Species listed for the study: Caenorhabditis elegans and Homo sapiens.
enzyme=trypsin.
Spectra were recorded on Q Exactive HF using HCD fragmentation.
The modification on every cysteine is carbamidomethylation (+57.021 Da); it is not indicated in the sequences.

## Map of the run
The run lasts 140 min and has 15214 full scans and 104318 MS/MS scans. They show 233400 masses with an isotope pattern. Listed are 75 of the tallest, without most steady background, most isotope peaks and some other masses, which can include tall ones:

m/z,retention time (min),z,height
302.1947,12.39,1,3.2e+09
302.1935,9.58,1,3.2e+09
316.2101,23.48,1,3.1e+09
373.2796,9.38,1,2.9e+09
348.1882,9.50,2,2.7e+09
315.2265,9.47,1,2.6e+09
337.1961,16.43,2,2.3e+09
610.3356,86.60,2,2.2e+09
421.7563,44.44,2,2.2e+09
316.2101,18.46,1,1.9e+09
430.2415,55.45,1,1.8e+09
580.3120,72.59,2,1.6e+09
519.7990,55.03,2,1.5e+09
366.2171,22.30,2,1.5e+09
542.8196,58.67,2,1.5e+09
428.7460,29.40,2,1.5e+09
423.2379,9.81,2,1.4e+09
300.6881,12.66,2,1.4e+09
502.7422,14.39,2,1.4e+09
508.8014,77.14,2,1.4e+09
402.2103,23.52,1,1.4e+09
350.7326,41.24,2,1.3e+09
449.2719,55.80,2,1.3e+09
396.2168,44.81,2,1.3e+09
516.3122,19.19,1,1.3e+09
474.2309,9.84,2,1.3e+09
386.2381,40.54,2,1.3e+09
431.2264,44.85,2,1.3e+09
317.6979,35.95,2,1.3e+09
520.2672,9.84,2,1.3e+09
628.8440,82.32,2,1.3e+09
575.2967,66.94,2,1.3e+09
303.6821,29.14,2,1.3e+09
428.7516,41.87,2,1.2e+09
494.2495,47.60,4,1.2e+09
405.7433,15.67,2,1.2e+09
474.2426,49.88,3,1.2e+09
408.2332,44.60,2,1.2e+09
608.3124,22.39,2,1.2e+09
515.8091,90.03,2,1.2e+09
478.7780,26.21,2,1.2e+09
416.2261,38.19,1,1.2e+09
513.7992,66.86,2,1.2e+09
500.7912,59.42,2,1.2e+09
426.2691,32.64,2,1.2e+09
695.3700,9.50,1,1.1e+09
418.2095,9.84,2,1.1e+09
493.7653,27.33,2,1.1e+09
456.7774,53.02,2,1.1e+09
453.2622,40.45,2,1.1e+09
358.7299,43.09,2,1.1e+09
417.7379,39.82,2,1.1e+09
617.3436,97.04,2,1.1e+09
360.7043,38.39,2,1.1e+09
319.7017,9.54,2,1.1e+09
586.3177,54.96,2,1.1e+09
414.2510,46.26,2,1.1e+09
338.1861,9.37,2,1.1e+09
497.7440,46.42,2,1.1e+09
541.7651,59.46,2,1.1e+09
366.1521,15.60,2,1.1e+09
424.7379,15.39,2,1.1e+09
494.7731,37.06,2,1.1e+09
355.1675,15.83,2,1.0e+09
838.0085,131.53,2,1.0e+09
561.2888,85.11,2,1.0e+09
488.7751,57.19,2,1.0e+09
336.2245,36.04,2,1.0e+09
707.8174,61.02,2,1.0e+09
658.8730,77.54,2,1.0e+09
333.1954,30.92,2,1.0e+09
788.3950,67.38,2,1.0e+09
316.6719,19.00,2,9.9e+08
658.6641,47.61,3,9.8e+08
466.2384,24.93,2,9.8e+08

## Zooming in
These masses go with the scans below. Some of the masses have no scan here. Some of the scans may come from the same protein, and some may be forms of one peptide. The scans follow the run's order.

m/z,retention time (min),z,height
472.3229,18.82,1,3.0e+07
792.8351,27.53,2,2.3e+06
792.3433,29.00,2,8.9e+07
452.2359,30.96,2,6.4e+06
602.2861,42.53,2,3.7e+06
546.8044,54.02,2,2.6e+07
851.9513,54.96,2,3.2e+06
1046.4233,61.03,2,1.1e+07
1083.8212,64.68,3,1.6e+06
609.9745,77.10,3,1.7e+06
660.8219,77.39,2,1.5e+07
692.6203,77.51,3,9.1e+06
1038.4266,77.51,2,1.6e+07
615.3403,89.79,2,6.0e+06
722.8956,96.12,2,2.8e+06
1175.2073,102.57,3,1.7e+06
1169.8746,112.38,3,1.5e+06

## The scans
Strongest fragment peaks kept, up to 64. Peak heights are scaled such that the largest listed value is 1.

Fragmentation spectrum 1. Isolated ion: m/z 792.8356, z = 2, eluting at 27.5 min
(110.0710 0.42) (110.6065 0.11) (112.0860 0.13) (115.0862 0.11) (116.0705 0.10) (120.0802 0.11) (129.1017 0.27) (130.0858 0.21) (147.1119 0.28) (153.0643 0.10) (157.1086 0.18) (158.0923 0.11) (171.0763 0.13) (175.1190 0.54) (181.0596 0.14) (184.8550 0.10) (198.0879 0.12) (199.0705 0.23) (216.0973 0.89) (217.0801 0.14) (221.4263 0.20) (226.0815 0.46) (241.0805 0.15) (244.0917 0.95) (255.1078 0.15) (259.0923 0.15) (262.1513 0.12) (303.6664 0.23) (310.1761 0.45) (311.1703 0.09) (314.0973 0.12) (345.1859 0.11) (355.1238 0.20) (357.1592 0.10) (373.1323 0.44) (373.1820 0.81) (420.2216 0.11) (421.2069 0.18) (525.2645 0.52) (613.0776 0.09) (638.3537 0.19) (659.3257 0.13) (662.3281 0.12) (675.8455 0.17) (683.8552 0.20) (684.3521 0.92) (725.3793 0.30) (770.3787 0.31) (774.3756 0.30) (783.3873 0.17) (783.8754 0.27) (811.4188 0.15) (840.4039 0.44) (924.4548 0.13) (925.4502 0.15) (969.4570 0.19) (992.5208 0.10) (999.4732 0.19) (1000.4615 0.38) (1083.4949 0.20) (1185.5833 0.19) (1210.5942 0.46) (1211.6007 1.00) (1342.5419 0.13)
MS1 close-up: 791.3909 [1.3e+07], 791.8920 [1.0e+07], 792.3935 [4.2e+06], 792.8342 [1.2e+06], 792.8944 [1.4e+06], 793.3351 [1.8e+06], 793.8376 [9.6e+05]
Ions assigned:
mz,ion
129.10,y1-H2O
130.09,y1-NH3
147.11,y1
216.10,a2
226.08,b2-H2O
244.09,b2
310.18,y2
355.12,b3-H2O
373.13,b3
420.22,y3-H2O
421.21,y3-NH3
525.26,y4
638.35,y5
725.38,y6
840.40,y7
969.46,y8
1083.49,y9
Peptide: NEEENEN[+0.9840]SISQYK
Confidence: 99%

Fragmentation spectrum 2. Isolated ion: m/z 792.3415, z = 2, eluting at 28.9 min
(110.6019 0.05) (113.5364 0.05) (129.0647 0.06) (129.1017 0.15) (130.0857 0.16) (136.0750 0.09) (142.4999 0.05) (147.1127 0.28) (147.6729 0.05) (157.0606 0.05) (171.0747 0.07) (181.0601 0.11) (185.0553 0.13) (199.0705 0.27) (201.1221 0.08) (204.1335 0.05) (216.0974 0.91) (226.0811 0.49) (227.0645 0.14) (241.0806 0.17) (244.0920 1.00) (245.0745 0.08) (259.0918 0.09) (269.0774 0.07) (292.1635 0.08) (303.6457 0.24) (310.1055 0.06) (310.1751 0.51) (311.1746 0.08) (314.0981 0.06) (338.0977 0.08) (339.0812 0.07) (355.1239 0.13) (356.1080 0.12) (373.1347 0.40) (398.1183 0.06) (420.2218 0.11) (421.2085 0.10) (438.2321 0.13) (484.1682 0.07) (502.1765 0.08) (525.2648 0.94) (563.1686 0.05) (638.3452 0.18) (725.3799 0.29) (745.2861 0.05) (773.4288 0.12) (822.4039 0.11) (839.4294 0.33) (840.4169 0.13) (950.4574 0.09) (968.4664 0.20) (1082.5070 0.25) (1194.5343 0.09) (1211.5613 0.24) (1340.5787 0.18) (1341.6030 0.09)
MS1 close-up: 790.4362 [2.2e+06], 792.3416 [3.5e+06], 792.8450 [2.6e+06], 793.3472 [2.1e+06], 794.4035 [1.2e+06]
Relative to scan 1, this peptide measures about 0.99 Da lighter. The peaks in common include that scan's b2, b3, y1, y2, y4, y5 and y6. Shifted by that mass: that scan's y7 to 839.43, y8 to 968.47, y9 to 1082.51.
Ions assigned:
mz,ion
129.10,y1-H2O
130.09,y1-NH3
136.08,immonium Y
147.11,y1
201.12,int(SI)
216.10,a2
226.08,b2-H2O
227.06,b2-NH3
241.08,int(EE-H2O)
244.09,b2
259.09,int(EE)
292.16,y2-H2O
310.18,y2
355.12,b3-H2O
356.11,b3-NH3
373.13,b3
420.22,y3-H2O
421.21,y3-NH3
438.23,y3
484.17,b4-H2O
502.18,b4
525.26,y4
638.35,y5
725.38,y6
822.40,y7-NH3
839.43,y7
950.46,y8-H2O
968.47,y8
1082.51,y9
1194.53,y10-NH3
1211.56,y10
1340.58,y11
Peptide: NEEENENSISQYK
Confidence: 98%

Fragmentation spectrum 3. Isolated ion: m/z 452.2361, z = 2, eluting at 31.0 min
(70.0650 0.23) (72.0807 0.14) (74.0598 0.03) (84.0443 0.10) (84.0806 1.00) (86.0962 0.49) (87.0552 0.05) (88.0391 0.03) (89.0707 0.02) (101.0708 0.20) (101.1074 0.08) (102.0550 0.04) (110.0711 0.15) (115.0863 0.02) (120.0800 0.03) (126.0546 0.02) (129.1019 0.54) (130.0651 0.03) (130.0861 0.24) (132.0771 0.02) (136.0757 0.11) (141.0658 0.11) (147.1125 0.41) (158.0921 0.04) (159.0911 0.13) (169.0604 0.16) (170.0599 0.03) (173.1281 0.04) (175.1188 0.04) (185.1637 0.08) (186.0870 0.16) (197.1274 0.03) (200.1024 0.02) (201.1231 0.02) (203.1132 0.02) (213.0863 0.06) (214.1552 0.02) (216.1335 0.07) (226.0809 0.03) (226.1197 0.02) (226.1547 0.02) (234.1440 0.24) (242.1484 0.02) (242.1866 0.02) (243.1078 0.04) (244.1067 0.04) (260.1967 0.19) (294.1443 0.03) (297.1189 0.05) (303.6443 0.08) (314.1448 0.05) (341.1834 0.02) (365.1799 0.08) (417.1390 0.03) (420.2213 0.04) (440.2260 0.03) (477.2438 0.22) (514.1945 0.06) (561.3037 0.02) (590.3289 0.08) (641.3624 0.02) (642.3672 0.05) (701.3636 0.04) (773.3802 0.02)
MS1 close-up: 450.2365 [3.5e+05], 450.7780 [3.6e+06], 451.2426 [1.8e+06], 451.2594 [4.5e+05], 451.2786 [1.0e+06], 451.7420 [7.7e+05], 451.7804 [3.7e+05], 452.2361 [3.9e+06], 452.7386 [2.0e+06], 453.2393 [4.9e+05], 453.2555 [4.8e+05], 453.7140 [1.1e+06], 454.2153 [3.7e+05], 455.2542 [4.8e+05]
Ions assigned:
mz,ion
84.04,immonium Q-NH3
84.08,immonium K-NH3
86.10,immonium L/I
87.06,immonium N
101.07,immonium Q
101.11,immonium K
129.10,y1-H2O
130.09,y1-NH3
147.11,y1
158.09,a2
159.09,immonium W
169.06,b2-NH3
186.09,b2
216.13,y2-H2O
234.14,y2
297.12,b3-NH3
314.14,b3
420.22,y3
477.24,y4
590.33,y5
701.36,y6-NH3
Peptide: ANQLGWSK
Confidence: 99%

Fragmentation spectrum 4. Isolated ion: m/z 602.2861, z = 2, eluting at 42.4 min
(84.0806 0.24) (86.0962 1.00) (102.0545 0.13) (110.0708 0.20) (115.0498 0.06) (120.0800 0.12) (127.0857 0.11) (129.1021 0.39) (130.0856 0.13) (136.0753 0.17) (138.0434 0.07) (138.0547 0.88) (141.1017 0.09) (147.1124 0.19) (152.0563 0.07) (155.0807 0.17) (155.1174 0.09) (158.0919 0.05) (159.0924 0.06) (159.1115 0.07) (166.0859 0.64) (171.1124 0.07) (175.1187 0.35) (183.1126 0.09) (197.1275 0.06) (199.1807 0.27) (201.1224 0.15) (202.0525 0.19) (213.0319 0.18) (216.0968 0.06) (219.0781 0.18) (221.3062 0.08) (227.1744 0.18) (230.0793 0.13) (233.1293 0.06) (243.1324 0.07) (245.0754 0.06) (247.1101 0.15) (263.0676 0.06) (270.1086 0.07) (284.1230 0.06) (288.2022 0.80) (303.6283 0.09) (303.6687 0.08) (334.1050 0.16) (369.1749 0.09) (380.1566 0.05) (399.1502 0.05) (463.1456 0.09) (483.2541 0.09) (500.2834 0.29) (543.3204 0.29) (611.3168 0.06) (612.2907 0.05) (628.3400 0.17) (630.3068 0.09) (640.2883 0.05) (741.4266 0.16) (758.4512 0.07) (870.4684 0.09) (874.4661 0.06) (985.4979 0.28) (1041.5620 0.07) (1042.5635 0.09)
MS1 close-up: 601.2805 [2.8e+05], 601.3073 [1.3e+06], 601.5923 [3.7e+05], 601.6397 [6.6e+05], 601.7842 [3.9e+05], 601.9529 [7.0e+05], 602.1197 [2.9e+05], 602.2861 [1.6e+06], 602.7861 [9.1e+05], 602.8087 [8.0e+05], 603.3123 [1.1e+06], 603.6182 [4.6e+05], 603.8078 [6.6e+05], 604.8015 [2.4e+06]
Ions assigned:
mz,ion
86.10,immonium L/I
102.05,immonium E
155.08,b2-CH4SO
158.09,y1-NH3
175.12,y1
219.08,b2
270.11,b3-CH4SO
288.20,y2
334.11,b3
399.15,b4-CH4SO
463.15,b4
483.25,y4-NH3
500.28,y4
611.32,y5-NH3
628.34,y5
640.29,b6-CH4SO
741.43,y6
870.47,y7
985.50,y8
Peptide: AM[+15.9949]DEIQPDLR
Confidence: 99%

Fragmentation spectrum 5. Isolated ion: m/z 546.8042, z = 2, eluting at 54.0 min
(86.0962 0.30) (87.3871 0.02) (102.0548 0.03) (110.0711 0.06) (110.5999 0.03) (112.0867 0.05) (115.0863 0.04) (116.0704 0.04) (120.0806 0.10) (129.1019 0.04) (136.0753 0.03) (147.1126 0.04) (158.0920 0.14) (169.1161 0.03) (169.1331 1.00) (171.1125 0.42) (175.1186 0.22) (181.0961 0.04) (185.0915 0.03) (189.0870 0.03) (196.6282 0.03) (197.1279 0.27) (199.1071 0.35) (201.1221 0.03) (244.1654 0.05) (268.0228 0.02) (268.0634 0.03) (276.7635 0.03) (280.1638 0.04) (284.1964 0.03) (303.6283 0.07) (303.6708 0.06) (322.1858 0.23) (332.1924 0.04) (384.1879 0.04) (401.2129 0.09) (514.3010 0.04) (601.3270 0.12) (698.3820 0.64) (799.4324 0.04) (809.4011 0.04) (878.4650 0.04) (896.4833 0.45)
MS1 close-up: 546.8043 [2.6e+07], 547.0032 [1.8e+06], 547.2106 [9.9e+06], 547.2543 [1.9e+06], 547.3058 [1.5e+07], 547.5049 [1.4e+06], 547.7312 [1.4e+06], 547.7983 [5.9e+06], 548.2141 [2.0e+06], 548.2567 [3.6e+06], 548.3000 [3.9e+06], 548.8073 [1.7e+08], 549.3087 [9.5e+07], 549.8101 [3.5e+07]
Ions assigned:
mz,ion
86.10,immonium L/I
102.05,immonium E
112.09,immonium R-NH3
158.09,y1-NH3
169.13,a2
171.11,int(PT-CO)
175.12,y1
181.10,int(PT-H2O)
185.09,int(PS)
197.13,b2
199.11,int(PT)
201.12,int(SL)
384.19,y3-NH3
401.21,y3
514.30,y4
601.33,y5
698.38,y6
799.43,y7
878.47,y8-H2O
896.48,y8
Peptide: PVPTPSLPER
Confidence: 99%

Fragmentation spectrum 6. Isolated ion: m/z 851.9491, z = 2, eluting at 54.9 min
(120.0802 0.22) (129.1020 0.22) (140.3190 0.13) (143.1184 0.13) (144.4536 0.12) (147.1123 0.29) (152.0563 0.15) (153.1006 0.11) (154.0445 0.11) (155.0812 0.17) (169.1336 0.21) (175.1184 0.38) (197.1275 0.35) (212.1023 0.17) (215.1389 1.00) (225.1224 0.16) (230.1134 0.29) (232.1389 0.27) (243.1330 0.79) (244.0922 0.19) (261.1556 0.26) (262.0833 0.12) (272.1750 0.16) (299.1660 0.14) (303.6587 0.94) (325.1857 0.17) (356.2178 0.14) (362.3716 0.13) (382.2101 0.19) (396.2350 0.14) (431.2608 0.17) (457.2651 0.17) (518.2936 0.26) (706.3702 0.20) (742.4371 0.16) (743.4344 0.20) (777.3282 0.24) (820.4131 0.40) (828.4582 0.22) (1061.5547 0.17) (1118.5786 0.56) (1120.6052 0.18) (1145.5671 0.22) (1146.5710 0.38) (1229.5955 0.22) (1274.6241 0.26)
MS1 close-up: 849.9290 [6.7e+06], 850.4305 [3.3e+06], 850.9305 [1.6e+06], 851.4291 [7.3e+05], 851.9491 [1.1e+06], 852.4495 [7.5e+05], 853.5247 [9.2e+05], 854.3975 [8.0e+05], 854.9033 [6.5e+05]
Ions assigned:
mz,ion
129.10,y1-H2O
147.11,y1
212.10,int(TQ-H2O)
215.14,a2
225.12,b2-H2O
230.11,int(TQ)
243.13,b2
261.16,y2
356.22,b3
431.26,y4
457.27,b4
518.29,y5
706.37,y7
820.41,y8
1061.55,y10
1118.58,y11
1229.60,y12-NH3
Peptide: EILTQGQINSTSGLNK
Confidence: 99%

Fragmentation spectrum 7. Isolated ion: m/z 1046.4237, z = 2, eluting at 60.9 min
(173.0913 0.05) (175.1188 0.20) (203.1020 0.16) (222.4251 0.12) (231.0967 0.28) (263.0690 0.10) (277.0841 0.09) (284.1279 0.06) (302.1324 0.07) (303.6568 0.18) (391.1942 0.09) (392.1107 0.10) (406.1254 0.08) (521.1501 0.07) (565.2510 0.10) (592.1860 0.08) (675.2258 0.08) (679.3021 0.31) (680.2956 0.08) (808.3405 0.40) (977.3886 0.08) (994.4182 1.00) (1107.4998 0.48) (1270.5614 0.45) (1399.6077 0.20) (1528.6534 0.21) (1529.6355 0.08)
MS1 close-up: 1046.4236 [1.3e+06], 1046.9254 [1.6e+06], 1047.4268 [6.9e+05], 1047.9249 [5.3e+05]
Ions assigned:
mz,ion
175.12,y1
203.10,a2
231.10,b2
263.07,int(DM[+15.9949])
277.08,int(M[+15.9949]E)
284.13,b3-H2O
302.13,b3
391.19,y3
392.11,int(DM[+15.9949]E)
406.13,int(M[+15.9949]EE)
521.15,int(DM[+15.9949]EE)
565.25,y5
675.23,b6-H2O
679.30,y6
808.34,y7
977.39,y8-NH3
994.42,y8
1107.50,y9
1270.56,y10
1399.61,y11
1528.65,y12
Peptide: TEADM[+15.9949]EEYIWENSSSER
Confidence: 99%

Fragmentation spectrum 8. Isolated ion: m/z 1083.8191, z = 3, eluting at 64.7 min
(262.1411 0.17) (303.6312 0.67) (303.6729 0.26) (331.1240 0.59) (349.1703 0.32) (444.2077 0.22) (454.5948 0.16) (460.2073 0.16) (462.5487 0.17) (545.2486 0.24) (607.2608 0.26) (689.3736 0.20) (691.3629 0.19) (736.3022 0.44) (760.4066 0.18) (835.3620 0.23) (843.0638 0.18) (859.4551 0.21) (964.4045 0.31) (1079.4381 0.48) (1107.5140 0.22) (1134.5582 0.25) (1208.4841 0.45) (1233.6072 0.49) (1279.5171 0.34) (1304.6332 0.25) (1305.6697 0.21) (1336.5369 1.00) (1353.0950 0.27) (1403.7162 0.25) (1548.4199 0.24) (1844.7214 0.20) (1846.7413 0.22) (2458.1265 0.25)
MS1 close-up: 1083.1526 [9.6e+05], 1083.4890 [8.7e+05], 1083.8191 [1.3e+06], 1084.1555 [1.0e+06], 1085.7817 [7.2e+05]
Ions assigned:
mz,ion
262.14,y2
331.12,b3
349.17,y3
444.21,b4
460.21,y4-H2O
545.25,b5
607.26,y5
736.30,y6
835.36,y7
964.40,y8
1079.44,y9
1134.56,b11
1208.48,y10
1233.61,b12
1279.52,y11
1336.54,y12
1403.72,b14
1844.72,y18
Peptide: SDQLTPQGHVAVAVGSGGSYGAEDEVEEESDK with an M+2 precursor
Confidence: 99%

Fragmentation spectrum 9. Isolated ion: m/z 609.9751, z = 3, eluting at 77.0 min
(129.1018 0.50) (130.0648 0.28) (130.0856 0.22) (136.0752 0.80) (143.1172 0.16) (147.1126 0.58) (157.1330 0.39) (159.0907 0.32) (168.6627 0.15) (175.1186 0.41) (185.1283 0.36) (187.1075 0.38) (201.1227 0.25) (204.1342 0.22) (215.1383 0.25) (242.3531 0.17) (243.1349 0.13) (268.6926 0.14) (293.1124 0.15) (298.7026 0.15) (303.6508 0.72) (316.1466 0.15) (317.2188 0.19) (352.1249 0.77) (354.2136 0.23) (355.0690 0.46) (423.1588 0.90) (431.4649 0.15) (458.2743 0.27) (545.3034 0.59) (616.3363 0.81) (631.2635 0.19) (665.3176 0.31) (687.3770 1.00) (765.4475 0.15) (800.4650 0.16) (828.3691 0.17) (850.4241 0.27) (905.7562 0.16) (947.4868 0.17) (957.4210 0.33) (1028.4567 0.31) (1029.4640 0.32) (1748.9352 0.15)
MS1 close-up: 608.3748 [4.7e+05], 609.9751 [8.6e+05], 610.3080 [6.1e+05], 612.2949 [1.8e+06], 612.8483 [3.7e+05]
Ions assigned:
mz,ion
136.08,immonium Y
159.09,immonium W
175.12,y1
354.21,y3-NH3
458.27,y4
545.30,y5
616.34,y6
665.32,b6
687.38,y7
800.47,y8
828.37,b7
957.42,b8
1028.46,b9
1029.46,b9 M+1
Peptide: VHANGWYEALAASSPVR
Confidence: 99%

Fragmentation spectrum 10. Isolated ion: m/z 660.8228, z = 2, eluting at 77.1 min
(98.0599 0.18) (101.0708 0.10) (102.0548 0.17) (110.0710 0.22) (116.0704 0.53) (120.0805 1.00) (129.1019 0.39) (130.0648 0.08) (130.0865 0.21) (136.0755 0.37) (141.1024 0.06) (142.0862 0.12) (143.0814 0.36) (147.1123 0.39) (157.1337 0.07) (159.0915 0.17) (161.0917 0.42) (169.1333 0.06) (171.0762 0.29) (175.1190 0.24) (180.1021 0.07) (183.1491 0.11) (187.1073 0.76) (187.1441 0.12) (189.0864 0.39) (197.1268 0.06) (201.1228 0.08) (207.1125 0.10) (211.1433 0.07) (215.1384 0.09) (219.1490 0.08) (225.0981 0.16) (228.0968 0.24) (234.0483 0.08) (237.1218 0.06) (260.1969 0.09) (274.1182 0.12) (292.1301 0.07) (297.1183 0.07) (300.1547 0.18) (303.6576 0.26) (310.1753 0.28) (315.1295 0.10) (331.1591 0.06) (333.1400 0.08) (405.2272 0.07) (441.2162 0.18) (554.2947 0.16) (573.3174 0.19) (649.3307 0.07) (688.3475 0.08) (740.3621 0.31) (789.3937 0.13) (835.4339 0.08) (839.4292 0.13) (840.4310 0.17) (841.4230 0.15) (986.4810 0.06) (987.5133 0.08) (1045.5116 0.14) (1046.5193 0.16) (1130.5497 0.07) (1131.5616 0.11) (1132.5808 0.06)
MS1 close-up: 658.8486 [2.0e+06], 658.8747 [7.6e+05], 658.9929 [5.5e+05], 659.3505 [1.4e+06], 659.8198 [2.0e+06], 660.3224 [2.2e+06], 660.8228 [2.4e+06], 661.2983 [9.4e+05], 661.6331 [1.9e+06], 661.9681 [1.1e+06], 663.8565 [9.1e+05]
Ions assigned: none made
Peptide: none found

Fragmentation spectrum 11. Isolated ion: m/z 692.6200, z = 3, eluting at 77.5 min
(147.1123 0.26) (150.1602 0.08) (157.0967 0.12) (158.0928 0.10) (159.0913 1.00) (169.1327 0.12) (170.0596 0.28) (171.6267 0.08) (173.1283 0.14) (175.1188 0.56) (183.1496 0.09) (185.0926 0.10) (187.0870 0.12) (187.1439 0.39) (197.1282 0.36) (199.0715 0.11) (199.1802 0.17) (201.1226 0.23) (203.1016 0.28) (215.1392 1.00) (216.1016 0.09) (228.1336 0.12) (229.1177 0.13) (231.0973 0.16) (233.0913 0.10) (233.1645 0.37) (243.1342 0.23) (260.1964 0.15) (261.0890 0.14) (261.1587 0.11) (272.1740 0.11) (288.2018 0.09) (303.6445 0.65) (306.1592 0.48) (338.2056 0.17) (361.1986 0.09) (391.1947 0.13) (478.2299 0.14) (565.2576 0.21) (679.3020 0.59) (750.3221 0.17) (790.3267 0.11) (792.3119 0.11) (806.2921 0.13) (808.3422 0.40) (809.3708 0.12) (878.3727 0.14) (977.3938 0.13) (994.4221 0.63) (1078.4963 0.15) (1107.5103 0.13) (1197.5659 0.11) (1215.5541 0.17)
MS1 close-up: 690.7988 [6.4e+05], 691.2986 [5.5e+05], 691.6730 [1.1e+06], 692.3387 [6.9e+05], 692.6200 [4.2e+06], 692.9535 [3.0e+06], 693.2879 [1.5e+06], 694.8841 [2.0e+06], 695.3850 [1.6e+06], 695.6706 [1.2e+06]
Relative to scan 7, this peptide measures about 15.99 Da lighter. Recurring here: that scan's b2, y1, y3, y5, y6, y7, y8 and y9.
Ions assigned:
mz,ion
158.09,y1-NH3
159.09,immonium W
175.12,y1
203.10,a2
231.10,b2
391.19,y3
478.23,y4
565.26,y5
679.30,y6
790.33,y7-H2O
806.29,b7
808.34,y7
977.39,y8-NH3
994.42,y8
1107.51,y9
Peptide: TEADMEEYIWENSSSER
Confidence: 99%

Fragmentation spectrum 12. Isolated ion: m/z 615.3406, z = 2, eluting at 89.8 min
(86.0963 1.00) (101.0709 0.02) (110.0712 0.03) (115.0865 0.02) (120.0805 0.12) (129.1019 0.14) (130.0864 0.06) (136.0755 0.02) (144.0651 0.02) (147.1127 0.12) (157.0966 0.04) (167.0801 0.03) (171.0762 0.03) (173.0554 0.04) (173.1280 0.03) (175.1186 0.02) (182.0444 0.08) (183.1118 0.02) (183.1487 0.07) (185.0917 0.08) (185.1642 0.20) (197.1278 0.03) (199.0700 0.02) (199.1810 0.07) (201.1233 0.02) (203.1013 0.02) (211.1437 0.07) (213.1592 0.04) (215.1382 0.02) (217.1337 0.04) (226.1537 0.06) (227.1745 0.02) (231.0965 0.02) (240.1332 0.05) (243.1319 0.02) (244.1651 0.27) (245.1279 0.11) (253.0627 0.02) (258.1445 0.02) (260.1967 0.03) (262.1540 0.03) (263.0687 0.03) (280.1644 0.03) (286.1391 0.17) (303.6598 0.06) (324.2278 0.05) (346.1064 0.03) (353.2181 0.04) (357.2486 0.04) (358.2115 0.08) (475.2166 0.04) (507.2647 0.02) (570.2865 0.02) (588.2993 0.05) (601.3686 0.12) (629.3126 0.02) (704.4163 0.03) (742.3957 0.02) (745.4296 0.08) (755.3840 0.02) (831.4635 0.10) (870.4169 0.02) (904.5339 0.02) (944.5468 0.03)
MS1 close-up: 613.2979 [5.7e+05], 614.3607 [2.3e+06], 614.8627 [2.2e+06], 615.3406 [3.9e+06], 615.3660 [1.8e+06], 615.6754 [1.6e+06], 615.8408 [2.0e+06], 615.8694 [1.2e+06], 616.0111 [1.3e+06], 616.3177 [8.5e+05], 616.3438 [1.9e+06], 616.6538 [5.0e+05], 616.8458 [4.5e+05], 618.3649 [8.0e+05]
Ions assigned:
mz,ion
86.10,immonium L/I
120.08,immonium F
129.10,y1-H2O
130.09,y1-NH3
147.11,y1
173.06,b2
183.15,int(LP-CO)
197.13,int(IT-H2O)
199.18,int(LI-CO)
203.10,int(TE-CO)
211.14,int(LP)
215.14,int(IT)
217.13,int(PF-CO)
226.15,y2-H2O
227.17,int(LI)
231.10,int(TE)
244.17,y2
245.13,int(PF)
258.14,a3
286.14,b3
357.25,y3
358.21,int(PFL)
475.22,int(TEPF)
601.37,y5
629.31,b6
831.46,y7
944.55,y8
Peptide: GDLITEPFLPK
Confidence: 99%

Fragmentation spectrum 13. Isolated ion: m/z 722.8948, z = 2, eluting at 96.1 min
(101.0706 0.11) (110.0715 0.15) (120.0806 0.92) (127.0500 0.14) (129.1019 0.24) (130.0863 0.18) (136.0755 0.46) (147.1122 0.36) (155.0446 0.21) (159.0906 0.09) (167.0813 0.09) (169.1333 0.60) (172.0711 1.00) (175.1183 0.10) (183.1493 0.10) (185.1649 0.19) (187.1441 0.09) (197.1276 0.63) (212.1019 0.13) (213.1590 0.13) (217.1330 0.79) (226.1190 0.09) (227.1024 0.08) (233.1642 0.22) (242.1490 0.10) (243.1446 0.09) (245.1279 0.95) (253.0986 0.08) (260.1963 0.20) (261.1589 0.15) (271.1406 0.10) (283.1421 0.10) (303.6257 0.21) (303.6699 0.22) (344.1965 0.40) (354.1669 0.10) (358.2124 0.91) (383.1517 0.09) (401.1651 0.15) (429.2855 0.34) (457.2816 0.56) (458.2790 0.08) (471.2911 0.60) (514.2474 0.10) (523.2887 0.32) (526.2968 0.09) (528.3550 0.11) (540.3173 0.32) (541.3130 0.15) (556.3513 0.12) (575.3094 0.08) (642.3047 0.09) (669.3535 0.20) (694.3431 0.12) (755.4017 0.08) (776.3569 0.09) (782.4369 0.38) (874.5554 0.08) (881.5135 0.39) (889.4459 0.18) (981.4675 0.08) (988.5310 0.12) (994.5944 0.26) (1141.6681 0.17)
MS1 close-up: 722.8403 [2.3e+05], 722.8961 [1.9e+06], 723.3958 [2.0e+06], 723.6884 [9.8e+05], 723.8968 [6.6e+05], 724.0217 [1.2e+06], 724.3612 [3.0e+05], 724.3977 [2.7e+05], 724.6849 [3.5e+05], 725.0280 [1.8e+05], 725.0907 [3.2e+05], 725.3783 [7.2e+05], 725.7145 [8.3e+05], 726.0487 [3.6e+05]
Ions assigned: none made
Peptide: not identified

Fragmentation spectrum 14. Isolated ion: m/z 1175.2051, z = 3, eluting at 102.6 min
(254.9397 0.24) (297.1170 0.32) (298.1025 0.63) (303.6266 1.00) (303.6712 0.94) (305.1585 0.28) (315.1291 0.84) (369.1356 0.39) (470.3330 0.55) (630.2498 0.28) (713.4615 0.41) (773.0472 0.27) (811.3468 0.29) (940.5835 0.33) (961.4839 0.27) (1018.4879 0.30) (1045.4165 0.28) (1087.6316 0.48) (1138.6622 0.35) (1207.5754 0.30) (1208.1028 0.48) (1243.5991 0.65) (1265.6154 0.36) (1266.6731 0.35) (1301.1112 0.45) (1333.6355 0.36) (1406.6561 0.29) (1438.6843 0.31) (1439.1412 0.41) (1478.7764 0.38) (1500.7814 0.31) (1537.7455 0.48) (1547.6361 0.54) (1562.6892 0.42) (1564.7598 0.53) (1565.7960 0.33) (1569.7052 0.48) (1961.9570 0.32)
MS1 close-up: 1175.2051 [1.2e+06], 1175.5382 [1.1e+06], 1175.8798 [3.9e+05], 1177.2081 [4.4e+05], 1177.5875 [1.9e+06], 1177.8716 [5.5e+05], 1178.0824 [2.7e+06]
Ions assigned:
mz,ion
297.12,b3-H2O
298.10,b3-NH3
315.13,b3
369.14,b4-NH3
470.33,y4
630.25,b7-NH3
713.46,y6
940.58,y8
961.48,y16^2
1087.63,y9
1138.66,y10-CH4SO
1243.60,y21^2
1301.11,y22^2
1439.14,y24^2
1478.78,y12
1565.80,y13
1569.71,y27^2
Peptide: GQEAGGFFEDASQYDENLSFQ[+0.9840]DM[+15.9949]NLSRPLLK
Confidence: 75%
Alternative assignments: GQEAGGFFEDASQYDENLSFQDM[+15.9949]N[+0.9840]LSRPLLK [5%]

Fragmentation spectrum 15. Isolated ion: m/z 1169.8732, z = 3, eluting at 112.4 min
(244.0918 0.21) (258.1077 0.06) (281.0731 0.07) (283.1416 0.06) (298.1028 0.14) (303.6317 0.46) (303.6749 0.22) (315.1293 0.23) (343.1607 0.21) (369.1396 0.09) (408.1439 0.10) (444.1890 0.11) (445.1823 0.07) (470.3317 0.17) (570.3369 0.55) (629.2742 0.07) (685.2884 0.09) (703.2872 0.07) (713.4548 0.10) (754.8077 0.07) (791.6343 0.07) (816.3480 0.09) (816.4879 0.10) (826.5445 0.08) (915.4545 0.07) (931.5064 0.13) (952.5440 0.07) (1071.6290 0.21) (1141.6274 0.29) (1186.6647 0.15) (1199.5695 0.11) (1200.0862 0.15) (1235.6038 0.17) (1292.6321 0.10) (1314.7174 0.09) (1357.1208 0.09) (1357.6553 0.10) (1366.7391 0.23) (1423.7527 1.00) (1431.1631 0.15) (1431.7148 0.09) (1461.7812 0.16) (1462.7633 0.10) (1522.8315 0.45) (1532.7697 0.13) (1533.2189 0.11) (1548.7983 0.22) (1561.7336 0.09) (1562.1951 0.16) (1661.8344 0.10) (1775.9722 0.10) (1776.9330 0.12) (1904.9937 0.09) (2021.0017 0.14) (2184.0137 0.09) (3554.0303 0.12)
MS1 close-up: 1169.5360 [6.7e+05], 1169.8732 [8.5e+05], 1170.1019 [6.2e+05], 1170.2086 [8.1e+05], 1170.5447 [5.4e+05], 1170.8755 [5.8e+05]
Ions assigned:
mz,ion
258.11,int(EAG)
298.10,b3-NH3
315.13,b3
369.14,b4-NH3
470.33,y4
629.27,b7-H2O
713.45,y6
826.54,y7
1071.63,y9
1186.66,y10
1200.09,y20^2
1235.60,y21^2
1314.72,y11
1357.66,y23^2
1431.16,y24^2
1461.78,y12
1533.22,y26^2
1548.80,y13
1561.73,y27^2
1776.93,y15
2021.00,y17
Peptide: GQEAGGFFEDASQYDEN[+0.9840]LSFQDMNLSRPLLK
Confidence: 80%
Alternative assignments: GQEAGGFFEDASQ[+0.9840]YDENLSFQDMNLSRPLLK [10%]

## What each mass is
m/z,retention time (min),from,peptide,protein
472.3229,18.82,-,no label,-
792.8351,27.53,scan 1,NEEENEN[+0.9840]SISQYK,MRPS35
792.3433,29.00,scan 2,NEEENENSISQYK,MRPS35
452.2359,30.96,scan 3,ANQLGWSK,COX18
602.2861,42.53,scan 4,AM[+15.9949]DEIQPDLR,VPS28
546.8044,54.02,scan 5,PVPTPSLPER,MRPS35
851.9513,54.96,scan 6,EILTQGQINSTSGLNK,RSBN1
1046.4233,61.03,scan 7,TEADM[+15.9949]EEYIWENSSSER,MRPS35
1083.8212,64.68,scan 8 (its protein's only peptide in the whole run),SDQLTPQGHVAVAVGSGGSYGAEDEVEEESDK with an M+2 precursor,YIPF2 (rests on one peptide)
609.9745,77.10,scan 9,VHANGWYEALAASSPVR,COX18
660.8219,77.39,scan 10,no label,-
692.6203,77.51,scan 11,TEADMEEYIWENSSSER,MRPS35
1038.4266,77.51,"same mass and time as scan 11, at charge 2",TEADMEEYIWENSSSER,MRPS35
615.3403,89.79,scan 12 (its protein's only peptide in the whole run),GDLITEPFLPK,SLC35A2 (rests on one peptide)
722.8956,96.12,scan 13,no label,-
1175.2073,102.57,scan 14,GQEAGGFFEDASQYDENLSFQ[+0.9840]DM[+15.9949]NLSRPLLK (uncertain),"DDX27, if the peptide is right"
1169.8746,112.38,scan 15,GQEAGGFFEDASQYDEN[+0.9840]LSFQDMNLSRPLLK (site uncertain),DDX27

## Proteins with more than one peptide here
- Scans 1, 2, 5, 7 and 11: 3 peptides of Small ribosomal subunit protein mS35 (MRPS35, P82673, Homo sapiens). These scans cover residues 31-40, 244-260 and 301-313 of its 323 residues.
- Scans 3 and 9: 2 peptides of Cytochrome c oxidase assembly protein COX18, mitochondrial (COX18, Q8N8Q8, Homo sapiens). These scans cover residues 49-65 and 134-141 of its 333 residues.